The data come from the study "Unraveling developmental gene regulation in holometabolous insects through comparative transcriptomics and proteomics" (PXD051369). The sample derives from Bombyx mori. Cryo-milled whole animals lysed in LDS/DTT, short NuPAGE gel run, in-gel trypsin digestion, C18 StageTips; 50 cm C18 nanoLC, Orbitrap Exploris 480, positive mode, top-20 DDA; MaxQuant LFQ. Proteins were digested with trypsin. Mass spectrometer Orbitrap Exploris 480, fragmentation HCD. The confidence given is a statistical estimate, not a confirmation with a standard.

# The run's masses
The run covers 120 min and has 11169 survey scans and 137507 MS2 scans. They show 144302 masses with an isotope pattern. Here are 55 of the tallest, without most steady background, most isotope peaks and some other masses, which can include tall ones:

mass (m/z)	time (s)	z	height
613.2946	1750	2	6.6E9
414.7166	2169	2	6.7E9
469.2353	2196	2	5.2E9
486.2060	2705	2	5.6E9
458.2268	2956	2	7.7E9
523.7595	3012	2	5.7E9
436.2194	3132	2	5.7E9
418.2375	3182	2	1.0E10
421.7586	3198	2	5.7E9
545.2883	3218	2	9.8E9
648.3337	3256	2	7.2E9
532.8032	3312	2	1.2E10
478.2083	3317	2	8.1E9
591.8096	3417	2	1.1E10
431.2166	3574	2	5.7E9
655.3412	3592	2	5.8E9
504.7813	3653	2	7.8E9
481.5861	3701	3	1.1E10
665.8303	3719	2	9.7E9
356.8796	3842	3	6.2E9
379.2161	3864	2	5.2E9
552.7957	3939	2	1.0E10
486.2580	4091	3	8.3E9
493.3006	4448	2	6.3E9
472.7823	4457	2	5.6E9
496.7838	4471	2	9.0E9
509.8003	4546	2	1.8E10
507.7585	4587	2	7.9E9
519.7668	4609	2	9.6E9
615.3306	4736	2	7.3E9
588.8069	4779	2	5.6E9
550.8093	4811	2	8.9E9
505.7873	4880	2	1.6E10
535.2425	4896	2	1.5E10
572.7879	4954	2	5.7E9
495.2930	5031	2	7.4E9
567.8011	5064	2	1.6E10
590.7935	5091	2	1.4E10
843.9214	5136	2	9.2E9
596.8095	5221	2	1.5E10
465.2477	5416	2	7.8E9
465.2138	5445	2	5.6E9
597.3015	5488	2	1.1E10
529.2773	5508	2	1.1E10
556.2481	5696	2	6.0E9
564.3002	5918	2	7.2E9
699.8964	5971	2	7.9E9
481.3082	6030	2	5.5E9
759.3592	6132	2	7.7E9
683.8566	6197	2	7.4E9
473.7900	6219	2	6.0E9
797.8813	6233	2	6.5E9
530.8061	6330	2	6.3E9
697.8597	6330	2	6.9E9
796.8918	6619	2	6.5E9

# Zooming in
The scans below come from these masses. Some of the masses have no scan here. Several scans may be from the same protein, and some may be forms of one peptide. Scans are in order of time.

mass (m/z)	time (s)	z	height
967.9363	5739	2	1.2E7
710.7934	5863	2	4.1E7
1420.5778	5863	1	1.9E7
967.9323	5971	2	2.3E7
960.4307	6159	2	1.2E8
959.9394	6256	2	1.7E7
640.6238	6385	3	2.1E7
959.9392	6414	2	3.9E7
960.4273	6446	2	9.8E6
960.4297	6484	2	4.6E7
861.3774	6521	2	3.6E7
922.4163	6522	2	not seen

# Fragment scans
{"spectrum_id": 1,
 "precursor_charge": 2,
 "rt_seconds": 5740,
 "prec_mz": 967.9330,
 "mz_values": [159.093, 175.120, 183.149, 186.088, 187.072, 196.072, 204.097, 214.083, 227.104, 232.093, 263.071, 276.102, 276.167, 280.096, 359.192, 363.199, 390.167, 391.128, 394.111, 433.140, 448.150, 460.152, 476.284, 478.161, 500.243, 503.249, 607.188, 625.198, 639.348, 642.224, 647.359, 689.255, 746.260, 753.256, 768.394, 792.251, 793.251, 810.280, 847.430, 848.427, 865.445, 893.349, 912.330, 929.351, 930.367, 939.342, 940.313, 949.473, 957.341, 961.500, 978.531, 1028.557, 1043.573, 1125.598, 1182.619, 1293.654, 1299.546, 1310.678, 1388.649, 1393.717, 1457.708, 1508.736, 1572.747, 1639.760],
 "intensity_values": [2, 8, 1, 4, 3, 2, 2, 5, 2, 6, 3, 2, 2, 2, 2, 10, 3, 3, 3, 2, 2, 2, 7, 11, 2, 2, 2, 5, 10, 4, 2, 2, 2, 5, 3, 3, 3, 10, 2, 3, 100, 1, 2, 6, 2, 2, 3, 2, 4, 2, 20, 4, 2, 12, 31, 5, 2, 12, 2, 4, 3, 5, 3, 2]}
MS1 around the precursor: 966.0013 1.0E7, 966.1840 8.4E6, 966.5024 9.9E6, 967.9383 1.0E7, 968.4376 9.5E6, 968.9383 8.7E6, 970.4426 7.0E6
Assignments: 175.120 -> y1, 186.088 -> int(QG), 204.097 -> a2, 214.083 -> b2-H2O, 227.104 -> int(PE), 232.093 -> b2, 263.071 -> int(DM(ox)), 276.102 -> int(M(ox)Q), 276.167 -> y2, 363.199 -> y3, 390.167 -> int(PEY), 391.128 -> int(DM(ox)Q), 394.111 -> int(MDM(ox)), 448.150 -> int(DM(ox)QG), 460.152 -> b4-H2O, 476.284 -> y4, 478.161 -> b4, 503.249 -> int(IPEY), 607.188 -> b5-H2O, 625.198 -> b5, 639.348 -> y5, 689.255 -> b6-CH4SO, 753.256 -> b6, 768.394 -> y6, 793.251 -> b7-NH3, 810.280 -> b7, 847.430 -> y7-H2O, 865.445 -> y7, 893.349 -> b8-CH4SO, 929.351 -> a8, 939.342 -> b8-H2O, 940.313 -> b8-NH3, 957.341 -> b8, 961.500 -> y8-NH3, 978.531 -> y8, 1125.598 -> y9, 1182.619 -> y10, 1293.654 -> y11-NH3, 1310.678 -> y11, 1393.717 -> y12-CH4SO, 1457.708 -> y12, 1508.736 -> y13-CH4SO, 1572.747 -> y13
Best match: (cam)-SSMDM(ox)QGFIPEYLSTR - 0.65; else something unlisted - 0.35
Source protein: Sex-specific storage-protein 1 (SP1, P09179), if the peptide is right

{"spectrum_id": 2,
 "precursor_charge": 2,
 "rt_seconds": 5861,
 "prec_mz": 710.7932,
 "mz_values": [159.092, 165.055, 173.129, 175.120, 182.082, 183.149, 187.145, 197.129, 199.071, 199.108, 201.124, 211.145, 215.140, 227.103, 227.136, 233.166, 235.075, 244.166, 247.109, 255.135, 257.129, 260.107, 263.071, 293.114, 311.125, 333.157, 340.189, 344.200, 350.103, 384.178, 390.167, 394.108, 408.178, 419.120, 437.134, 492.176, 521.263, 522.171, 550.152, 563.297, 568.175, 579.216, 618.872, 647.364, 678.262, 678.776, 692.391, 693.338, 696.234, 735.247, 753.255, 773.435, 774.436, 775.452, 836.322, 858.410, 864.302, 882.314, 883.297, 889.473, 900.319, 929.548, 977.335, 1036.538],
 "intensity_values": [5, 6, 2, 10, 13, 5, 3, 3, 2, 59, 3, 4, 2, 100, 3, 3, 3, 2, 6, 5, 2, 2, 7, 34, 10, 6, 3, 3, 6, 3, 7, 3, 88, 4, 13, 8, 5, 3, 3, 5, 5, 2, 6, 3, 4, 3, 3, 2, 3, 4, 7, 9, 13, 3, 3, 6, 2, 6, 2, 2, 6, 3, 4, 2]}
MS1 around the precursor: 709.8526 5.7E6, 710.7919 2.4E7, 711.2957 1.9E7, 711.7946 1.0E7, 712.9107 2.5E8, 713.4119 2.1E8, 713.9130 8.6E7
Assignments: 182.082 -> y1, 293.114 -> y2-H2O, 311.125 -> y2, 333.157 -> int(QGF), 340.189 -> int(IPE), 350.103 -> int(SM(ox)D), 390.167 -> y3-H2O, 394.108 -> int(M(ox)DM), 408.178 -> y3, 419.120 -> b4-H2O, 437.134 -> b4, 521.263 -> y4, 522.171 -> int(M(ox)DMQ), 568.175 -> b5, 696.234 -> b6, 735.247 -> b7-H2O, 753.255 -> b7, 836.322 -> b8-CH4SO, 882.314 -> b8-H2O, 883.297 -> b8-NH3, 900.319 -> b8
Best match: SSM(ox)DMQGFIPEY - 0.98
Source protein: Sex-specific storage-protein 1 (SP1, P09179)

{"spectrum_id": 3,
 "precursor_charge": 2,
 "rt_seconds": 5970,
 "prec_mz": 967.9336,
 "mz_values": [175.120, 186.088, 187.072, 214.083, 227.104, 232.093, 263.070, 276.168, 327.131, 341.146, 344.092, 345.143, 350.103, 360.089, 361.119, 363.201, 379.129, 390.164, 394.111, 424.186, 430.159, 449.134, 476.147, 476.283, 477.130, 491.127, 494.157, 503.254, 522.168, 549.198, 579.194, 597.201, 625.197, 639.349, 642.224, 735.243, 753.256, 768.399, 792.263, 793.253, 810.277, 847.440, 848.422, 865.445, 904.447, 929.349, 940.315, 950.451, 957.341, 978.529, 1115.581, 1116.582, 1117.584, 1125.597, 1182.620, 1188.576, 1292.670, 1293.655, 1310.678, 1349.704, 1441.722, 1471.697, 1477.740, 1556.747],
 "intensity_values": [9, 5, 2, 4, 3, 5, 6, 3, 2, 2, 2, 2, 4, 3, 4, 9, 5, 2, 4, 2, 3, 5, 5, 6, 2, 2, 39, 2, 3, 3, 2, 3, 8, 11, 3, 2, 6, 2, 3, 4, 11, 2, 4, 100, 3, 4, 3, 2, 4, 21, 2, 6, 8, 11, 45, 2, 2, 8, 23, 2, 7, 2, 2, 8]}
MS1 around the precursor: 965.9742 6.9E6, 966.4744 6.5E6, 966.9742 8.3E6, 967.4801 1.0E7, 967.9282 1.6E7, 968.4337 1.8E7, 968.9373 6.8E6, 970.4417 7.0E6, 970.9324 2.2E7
Assignments: 175.120 -> y1, 186.088 -> int(QG), 214.083 -> b2-H2O, 227.104 -> int(PE), 232.093 -> b2, 263.070 -> int(M(ox)D), 276.168 -> y2, 350.103 -> int(SM(ox)D), 361.119 -> b3-H2O, 363.201 -> y3, 379.129 -> b3, 390.164 -> int(PEY), 394.111 -> int(M(ox)DM), 430.159 -> b4-CH4SO, 476.147 -> b4-H2O, 476.283 -> y4, 494.157 -> b4, 503.254 -> int(IPEY), 522.168 -> int(M(ox)DMQ), 597.201 -> a5, 625.197 -> b5, 639.349 -> y5, 735.243 -> b6-H2O, 753.256 -> b6, 792.263 -> b7-H2O, 793.253 -> b7-NH3, 810.277 -> b7, 847.440 -> y7-H2O, 848.422 -> y7-NH3, 865.445 -> y7, 929.349 -> a8, 940.315 -> b8-NH3, 957.341 -> b8, 978.529 -> y8, 1125.597 -> y9, 1182.620 -> y10, 1292.670 -> y11-H2O, 1293.655 -> y11-NH3, 1310.678 -> y11, 1441.722 -> y12, 1556.747 -> y13
Best match: (cam)-SSM(ox)DMQGFIPEYLSTR - 0.65; else something unlisted - 0.35
Source protein: Sex-specific storage-protein 1 (SP1, P09179), if the peptide is right

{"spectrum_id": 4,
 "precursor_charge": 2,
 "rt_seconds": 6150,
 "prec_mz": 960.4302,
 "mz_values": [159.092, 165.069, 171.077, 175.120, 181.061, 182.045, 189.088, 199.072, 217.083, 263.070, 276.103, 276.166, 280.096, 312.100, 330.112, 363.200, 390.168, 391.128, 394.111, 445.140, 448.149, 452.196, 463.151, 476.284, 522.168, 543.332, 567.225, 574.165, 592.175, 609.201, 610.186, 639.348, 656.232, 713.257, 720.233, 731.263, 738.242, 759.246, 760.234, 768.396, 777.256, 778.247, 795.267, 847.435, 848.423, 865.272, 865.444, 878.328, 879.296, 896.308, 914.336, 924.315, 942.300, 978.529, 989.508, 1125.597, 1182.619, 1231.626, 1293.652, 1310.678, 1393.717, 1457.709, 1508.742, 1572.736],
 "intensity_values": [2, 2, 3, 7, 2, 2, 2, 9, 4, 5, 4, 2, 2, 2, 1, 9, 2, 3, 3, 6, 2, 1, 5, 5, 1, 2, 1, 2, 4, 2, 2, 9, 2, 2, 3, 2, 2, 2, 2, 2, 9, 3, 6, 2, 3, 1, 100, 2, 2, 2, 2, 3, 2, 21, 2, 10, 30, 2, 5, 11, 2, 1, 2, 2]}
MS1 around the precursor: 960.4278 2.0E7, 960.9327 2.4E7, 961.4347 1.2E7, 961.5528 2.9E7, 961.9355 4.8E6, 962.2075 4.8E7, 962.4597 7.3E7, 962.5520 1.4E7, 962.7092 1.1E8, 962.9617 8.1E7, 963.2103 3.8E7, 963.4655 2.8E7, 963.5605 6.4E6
Assignments: 175.120 -> y1, 189.088 -> a2, 199.072 -> b2-H2O, 217.083 -> b2, 263.070 -> int(DM(ox)), 276.103 -> int(M(ox)Q), 276.166 -> y2, 330.112 -> b3-H2O, 363.200 -> y3, 390.168 -> int(PEY), 391.128 -> int(DM(ox)Q), 394.111 -> int(MDM(ox)), 445.140 -> b4-H2O, 448.149 -> int(DM(ox)QG), 463.151 -> b4, 476.284 -> y4, 522.168 -> int(MDM(ox)Q), 592.175 -> b5-H2O, 610.186 -> b5, 639.348 -> y5, 720.233 -> b6-H2O, 738.242 -> b6, 768.396 -> y6, 777.256 -> b7-H2O, 778.247 -> b7-NH3, 795.267 -> b7, 847.435 -> y7-H2O, 848.423 -> y7-NH3, 865.444 -> y7, 978.529 -> y8, 1125.597 -> y9, 1182.619 -> y10, 1293.652 -> y11-NH3, 1310.678 -> y11, 1393.717 -> y12-CH4SO, 1457.709 -> y12, 1508.742 -> y13-CH4SO, 1572.736 -> y13
Best match: (ac)-SSMDM(ox)QGFIPEYLSTR - 0.75; else something unlisted - 0.25
Source protein: Sex-specific storage-protein 1 (SP1, P09179), if the peptide is right

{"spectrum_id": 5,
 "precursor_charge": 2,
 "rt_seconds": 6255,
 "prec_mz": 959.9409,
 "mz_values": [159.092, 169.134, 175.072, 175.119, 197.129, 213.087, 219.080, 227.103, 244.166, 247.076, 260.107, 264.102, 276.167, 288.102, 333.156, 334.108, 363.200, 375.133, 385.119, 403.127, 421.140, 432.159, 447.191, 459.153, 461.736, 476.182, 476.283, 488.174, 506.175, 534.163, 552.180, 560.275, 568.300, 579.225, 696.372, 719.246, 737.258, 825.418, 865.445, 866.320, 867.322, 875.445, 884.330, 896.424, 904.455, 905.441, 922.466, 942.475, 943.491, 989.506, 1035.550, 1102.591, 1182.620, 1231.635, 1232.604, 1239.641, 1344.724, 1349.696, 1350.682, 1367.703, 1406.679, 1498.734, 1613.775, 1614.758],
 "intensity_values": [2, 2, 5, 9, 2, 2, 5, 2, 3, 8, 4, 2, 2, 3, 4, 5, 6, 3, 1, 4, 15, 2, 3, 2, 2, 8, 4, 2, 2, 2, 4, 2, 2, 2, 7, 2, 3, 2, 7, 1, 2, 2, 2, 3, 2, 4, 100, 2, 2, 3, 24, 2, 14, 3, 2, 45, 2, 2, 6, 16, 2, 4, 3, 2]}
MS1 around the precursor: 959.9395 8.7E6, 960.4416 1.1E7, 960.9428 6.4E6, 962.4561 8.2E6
Assignments: 175.072 -> b2, 175.119 -> y1, 219.080 -> int(SM), 247.076 -> int(MD), 260.107 -> int(MQ), 276.167 -> y2, 288.102 -> b3-H2O, 333.156 -> int(QGF), 334.108 -> int(SMD), 363.200 -> y3, 375.133 -> int(DMQ), 403.127 -> b4-H2O, 421.140 -> b4, 432.159 -> int(DMQG), 447.191 -> int(PE(cam)Y), 476.283 -> y4, 506.175 -> int(MDMQ), 552.180 -> b5, 560.275 -> int(IPE(cam)Y), 719.246 -> b7-H2O, 737.258 -> b7, 825.418 -> y6, 866.320 -> b8-H2O, 867.322 -> b8-H2O isotope, 884.330 -> b8, 904.455 -> y7-H2O, 905.441 -> y7-NH3, 922.466 -> y7, 1035.550 -> y8, 1182.620 -> y9, 1239.641 -> y10, 1349.696 -> y11-H2O, 1350.682 -> y11-NH3, 1367.703 -> y11, 1498.734 -> y12, 1613.775 -> y13
Best match: SSMDMQGFIPE(cam)YLSTR - 0.40; else something unlisted - 0.60
Source protein: Sex-specific storage-protein 1 (SP1, P09179), if the peptide is right

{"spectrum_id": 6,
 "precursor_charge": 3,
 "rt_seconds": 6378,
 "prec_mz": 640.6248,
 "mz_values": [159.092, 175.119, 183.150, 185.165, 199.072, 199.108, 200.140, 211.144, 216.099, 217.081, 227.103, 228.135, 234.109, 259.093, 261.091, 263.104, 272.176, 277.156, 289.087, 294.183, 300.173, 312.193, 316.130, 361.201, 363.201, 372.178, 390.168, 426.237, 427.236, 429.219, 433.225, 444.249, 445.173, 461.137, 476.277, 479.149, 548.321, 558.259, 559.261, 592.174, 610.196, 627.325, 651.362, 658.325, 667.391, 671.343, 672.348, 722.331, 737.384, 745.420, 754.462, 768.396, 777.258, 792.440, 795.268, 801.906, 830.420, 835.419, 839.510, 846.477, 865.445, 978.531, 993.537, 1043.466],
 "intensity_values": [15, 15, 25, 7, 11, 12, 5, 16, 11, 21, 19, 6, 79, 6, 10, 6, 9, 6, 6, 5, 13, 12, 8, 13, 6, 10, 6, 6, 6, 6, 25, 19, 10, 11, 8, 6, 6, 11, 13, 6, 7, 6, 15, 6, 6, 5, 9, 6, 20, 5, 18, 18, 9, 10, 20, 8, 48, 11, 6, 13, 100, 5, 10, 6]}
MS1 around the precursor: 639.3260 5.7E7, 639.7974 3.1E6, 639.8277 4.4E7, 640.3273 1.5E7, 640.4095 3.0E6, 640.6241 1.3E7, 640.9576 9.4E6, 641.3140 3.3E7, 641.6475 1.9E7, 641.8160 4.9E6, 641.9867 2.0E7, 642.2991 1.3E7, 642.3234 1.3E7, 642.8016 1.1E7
Assignments: 175.119 -> y1, 199.072 -> b2-H2O, 217.081 -> b2, 363.201 -> y3, 390.168 -> int(PEY), 433.225 -> y7++, 461.137 -> b4-H2O, 476.277 -> y4, 479.149 -> b4, 592.174 -> b5-H2O, 610.196 -> b5, 768.396 -> y6, 777.258 -> b7-H2O, 795.268 -> b7, 865.445 -> y7, 978.531 -> y8
Best match: (ac)-SSM(ox)DMQGFIPEYLSTR - 0.75; else (ac)-SSMDM(ox)QGFIPEYLSTR - 0.15; else something unlisted - 0.10
Source protein: Sex-specific storage-protein 1 (SP1, P09179)

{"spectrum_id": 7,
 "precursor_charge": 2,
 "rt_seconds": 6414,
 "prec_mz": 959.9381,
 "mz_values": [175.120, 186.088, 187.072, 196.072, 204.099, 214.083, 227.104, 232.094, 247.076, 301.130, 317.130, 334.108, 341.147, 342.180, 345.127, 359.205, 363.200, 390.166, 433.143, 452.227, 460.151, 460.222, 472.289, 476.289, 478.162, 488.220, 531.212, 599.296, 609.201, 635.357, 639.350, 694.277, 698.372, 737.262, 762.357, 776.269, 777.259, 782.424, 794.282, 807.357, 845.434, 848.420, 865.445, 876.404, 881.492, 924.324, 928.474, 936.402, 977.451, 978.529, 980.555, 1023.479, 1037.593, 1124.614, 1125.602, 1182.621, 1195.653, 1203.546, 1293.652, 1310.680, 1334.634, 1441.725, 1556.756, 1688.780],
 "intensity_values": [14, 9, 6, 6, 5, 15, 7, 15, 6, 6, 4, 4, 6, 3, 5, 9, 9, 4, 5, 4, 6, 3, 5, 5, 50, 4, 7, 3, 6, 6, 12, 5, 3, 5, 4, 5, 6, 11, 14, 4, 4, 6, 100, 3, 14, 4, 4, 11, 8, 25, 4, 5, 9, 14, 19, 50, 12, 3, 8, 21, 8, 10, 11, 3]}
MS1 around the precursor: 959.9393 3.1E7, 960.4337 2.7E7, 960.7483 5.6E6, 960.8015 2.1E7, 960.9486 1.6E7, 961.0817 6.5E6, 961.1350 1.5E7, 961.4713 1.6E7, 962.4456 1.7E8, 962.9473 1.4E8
Assignments: 175.120 -> y1, 186.088 -> int(QG), 204.099 -> a2, 214.083 -> b2-H2O, 227.104 -> int(PE), 232.094 -> b2, 247.076 -> int(MD), 317.130 -> int(MQG), 334.108 -> int(SMD), 345.127 -> b3-H2O, 363.200 -> y3, 390.166 -> int(PEY), 460.151 -> b4-H2O, 476.289 -> y4, 478.162 -> b4, 609.201 -> b5, 639.350 -> y5, 737.262 -> b6, 776.269 -> b7-H2O, 777.259 -> b7-NH3, 794.282 -> b7, 848.420 -> y7-NH3, 865.445 -> y7, 924.324 -> b8-NH3, 978.529 -> y8, 1125.602 -> y9, 1182.621 -> y10, 1293.652 -> y11-NH3, 1310.680 -> y11, 1441.725 -> y12, 1556.756 -> y13
Best match: (cam)-SSMDMQGFIPEYLSTR - 0.70; else something unlisted - 0.30
Source protein: Sex-specific storage-protein 1 (SP1, P09179), if the peptide is right

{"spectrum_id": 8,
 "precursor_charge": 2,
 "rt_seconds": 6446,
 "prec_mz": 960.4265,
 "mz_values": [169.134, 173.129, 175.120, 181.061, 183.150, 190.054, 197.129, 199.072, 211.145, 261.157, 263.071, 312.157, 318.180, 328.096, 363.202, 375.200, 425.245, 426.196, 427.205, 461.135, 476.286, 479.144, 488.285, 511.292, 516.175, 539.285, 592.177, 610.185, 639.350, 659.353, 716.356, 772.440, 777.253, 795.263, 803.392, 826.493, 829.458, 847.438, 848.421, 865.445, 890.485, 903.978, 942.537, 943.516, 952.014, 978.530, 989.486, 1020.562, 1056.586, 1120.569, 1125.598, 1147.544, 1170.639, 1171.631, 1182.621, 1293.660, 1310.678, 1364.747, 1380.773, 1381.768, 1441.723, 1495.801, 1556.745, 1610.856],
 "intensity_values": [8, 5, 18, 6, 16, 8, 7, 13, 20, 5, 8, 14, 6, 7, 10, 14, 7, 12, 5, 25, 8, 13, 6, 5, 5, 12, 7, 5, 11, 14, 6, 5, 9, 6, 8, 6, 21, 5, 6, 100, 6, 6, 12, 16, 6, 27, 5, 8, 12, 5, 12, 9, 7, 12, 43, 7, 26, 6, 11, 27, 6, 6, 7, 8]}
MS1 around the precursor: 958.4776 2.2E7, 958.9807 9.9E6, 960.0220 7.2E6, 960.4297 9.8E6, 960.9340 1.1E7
Assignments: 175.120 -> y1, 183.150 -> int(IP-CO), 199.072 -> b2-H2O, 211.145 -> int(IP), 263.071 -> int(M(ox)D), 318.180 -> int(GFI), 363.202 -> y3, 461.135 -> b4-H2O, 476.286 -> y4, 479.144 -> b4, 592.177 -> b5-H2O, 610.185 -> b5, 639.350 -> y5, 777.253 -> b7-H2O, 795.263 -> b7, 847.438 -> y7-H2O, 848.421 -> y7-NH3, 865.445 -> y7, 978.530 -> y8, 1125.598 -> y9, 1182.621 -> y10, 1293.660 -> y11-NH3, 1310.678 -> y11, 1441.723 -> y12, 1556.745 -> y13
Best match: (ac)-SSM(ox)DMQGFIPEYLSTR - 0.80; else something unlisted - 0.20
Source protein: Sex-specific storage-protein 1 (SP1, P09179), if the peptide is right

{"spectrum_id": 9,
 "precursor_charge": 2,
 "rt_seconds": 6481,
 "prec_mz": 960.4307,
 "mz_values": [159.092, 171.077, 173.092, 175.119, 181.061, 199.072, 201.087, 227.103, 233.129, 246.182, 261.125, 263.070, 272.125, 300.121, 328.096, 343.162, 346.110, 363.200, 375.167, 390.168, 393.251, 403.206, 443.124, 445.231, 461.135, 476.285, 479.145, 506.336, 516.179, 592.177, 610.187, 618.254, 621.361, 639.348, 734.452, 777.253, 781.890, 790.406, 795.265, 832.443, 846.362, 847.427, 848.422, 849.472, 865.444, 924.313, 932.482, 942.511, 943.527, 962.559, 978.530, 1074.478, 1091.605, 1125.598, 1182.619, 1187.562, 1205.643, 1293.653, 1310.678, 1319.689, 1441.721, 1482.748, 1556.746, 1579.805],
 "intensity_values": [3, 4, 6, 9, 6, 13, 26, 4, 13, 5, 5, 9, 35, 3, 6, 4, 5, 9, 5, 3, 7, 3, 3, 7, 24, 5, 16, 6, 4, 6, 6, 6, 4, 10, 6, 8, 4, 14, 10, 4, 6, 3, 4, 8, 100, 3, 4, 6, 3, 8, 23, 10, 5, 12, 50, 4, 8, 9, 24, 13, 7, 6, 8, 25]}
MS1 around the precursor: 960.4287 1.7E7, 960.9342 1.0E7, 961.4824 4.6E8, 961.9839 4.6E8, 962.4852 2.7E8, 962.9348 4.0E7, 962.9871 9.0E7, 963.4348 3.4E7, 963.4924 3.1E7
Assignments: 175.119 -> y1, 199.072 -> b2-H2O, 227.103 -> int(PE), 263.070 -> int(M(ox)D), 300.121 -> b3-CH4SO, 346.110 -> b3-H2O, 363.200 -> y3, 390.168 -> int(PEY), 461.135 -> b4-H2O, 476.285 -> y4, 479.145 -> b4, 592.177 -> b5-H2O, 610.187 -> b5, 639.348 -> y5, 777.253 -> b7-H2O, 795.265 -> b7, 847.427 -> y7-H2O, 848.422 -> y7-NH3, 865.444 -> y7, 978.530 -> y8, 1125.598 -> y9, 1182.619 -> y10, 1293.653 -> y11-NH3, 1310.678 -> y11, 1441.721 -> y12, 1556.746 -> y13
Best match: (ac)-SSM(ox)DMQGFIPEYLSTR - 0.85; else something unlisted - 0.15
Source protein: Sex-specific storage-protein 1 (SP1, P09179)

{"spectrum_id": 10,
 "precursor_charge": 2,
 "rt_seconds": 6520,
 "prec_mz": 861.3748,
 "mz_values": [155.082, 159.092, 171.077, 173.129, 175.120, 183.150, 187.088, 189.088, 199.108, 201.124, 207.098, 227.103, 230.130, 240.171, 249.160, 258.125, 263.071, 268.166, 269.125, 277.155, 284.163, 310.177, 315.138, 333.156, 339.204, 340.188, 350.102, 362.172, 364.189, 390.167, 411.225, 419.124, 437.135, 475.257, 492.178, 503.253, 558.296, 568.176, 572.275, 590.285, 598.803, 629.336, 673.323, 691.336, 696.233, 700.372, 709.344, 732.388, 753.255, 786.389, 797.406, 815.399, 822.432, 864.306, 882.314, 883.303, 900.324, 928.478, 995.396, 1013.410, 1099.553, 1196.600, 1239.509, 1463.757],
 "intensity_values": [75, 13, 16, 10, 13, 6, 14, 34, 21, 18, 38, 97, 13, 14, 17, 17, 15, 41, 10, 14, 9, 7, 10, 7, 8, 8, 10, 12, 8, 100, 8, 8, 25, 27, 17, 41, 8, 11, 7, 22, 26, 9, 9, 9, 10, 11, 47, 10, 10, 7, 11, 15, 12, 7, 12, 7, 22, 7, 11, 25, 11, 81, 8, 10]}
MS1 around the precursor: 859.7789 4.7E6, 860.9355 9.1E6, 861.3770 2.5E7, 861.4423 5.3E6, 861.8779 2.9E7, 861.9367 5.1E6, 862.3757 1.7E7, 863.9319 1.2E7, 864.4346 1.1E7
Compared with scan 2, this peptide measures about 301.16 Da heavier. Shared peaks include that scan's b4, b5, b6, b7 and b8. Moved by the same mass: scan 2's y3 to 709.344 (y6 here), y4 to 822.432 (y7 here).
Assignments: 189.088 -> y2-H2O, 207.098 -> y2, 333.156 -> int(QGF), 340.188 -> int(IPE), 350.102 -> int(SM(ox)D), 364.189 -> int(YLS), 390.167 -> int(PEY), 419.124 -> b4-H2O, 437.135 -> b4, 503.253 -> int(IPEY), 568.176 -> b5, 590.285 -> int(PEYLS), 691.336 -> y6-H2O, 696.233 -> b6, 709.344 -> y6, 753.255 -> b7, 822.432 -> y7, 882.314 -> b8-H2O, 883.303 -> b8-NH3, 900.324 -> b8, 995.396 -> b9-H2O, 1013.410 -> b9, 1239.509 -> b11
Best match: SSM(ox)DMQGFIPEYLST - 0.98
Source protein: Sex-specific storage-protein 1 (SP1, P09179)

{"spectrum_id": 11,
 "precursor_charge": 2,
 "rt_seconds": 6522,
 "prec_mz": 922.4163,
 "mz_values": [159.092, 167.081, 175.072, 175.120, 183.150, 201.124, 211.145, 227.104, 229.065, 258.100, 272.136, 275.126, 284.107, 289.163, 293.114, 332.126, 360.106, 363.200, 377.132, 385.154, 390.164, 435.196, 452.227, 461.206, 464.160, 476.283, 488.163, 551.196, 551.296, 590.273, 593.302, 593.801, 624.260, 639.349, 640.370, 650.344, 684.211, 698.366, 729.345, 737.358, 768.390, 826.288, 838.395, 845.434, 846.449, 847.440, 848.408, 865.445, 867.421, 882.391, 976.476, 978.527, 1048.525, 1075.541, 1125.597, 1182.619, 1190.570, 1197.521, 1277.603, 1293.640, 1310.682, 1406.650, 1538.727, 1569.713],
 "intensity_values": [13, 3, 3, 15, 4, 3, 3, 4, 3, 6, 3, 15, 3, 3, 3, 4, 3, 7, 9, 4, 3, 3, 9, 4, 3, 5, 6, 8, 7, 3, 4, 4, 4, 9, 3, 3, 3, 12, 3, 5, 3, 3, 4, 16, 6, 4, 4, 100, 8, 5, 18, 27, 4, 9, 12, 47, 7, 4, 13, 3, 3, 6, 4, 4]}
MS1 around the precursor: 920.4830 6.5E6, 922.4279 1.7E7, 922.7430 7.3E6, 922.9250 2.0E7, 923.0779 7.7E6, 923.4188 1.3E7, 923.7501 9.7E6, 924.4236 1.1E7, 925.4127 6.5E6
Against scan 9, the neutral mass is about 76.03 Da lighter. The peaks in common include that scan's y3, y4, y5, y7, y8, y9, y10 and y11.
Assignments: 175.072 -> b2, 175.120 -> y1, 183.150 -> int(IP-CO), 201.124 -> int(LS), 211.145 -> int(IP), 227.104 -> int(PE), 229.065 -> int(MD(-h2o)), 293.114 -> int(EY), 360.106 -> int(MD(-h2o)M), 363.200 -> y3, 390.164 -> int(PEY), 476.283 -> y4, 488.163 -> int(MD(-h2o)MQ), 639.349 -> y5, 768.390 -> y6, 847.440 -> y7-H2O, 865.445 -> y7, 978.527 -> y8, 1125.597 -> y9, 1182.619 -> y10, 1293.640 -> y11-NH3, 1310.682 -> y11, 1538.727 -> y13
Best match: SSMD(-h2o)MQGFIPEYLSTR - 0.85; else something unlisted - 0.15
Source protein: Sex-specific storage-protein 1 (SP1, P09179)

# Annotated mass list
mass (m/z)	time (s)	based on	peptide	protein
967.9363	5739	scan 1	(cam)-SSMDM(ox)QGFIPEYLSTR (uncertain)	SP1, if the peptide is right
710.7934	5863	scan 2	SSM(ox)DMQGFIPEY	SP1
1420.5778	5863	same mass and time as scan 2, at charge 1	SSM(ox)DMQGFIPEY	SP1
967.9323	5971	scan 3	(cam)-SSM(ox)DMQGFIPEYLSTR (uncertain)	SP1, if the peptide is right
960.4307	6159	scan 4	(ac)-SSMDM(ox)QGFIPEYLSTR (uncertain)	SP1, if the peptide is right
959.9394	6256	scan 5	SSMDMQGFIPE(cam)YLSTR (only a guess)	SP1, if the peptide is right
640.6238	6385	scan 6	(ac)-SSM(ox)DMQGFIPEYLSTR (site uncertain)	SP1
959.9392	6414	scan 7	(cam)-SSMDMQGFIPEYLSTR (uncertain)	SP1, if the peptide is right
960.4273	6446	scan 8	(ac)-SSM(ox)DMQGFIPEYLSTR (uncertain)	SP1, if the peptide is right
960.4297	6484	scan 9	(ac)-SSM(ox)DMQGFIPEYLSTR	SP1
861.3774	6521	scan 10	SSM(ox)DMQGFIPEYLST	SP1
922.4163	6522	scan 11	SSMD(-h2o)MQGFIPEYLSTR	SP1

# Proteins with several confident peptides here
- Scans 2, 6, 9, 10 and 11: 3 peptides of Sex-specific storage-protein 1 (SP1, P09179). These scans cover residues 573-588 of its 747 residues. Scans 1, 3, 4, 5, 7 and 8 may belong here too.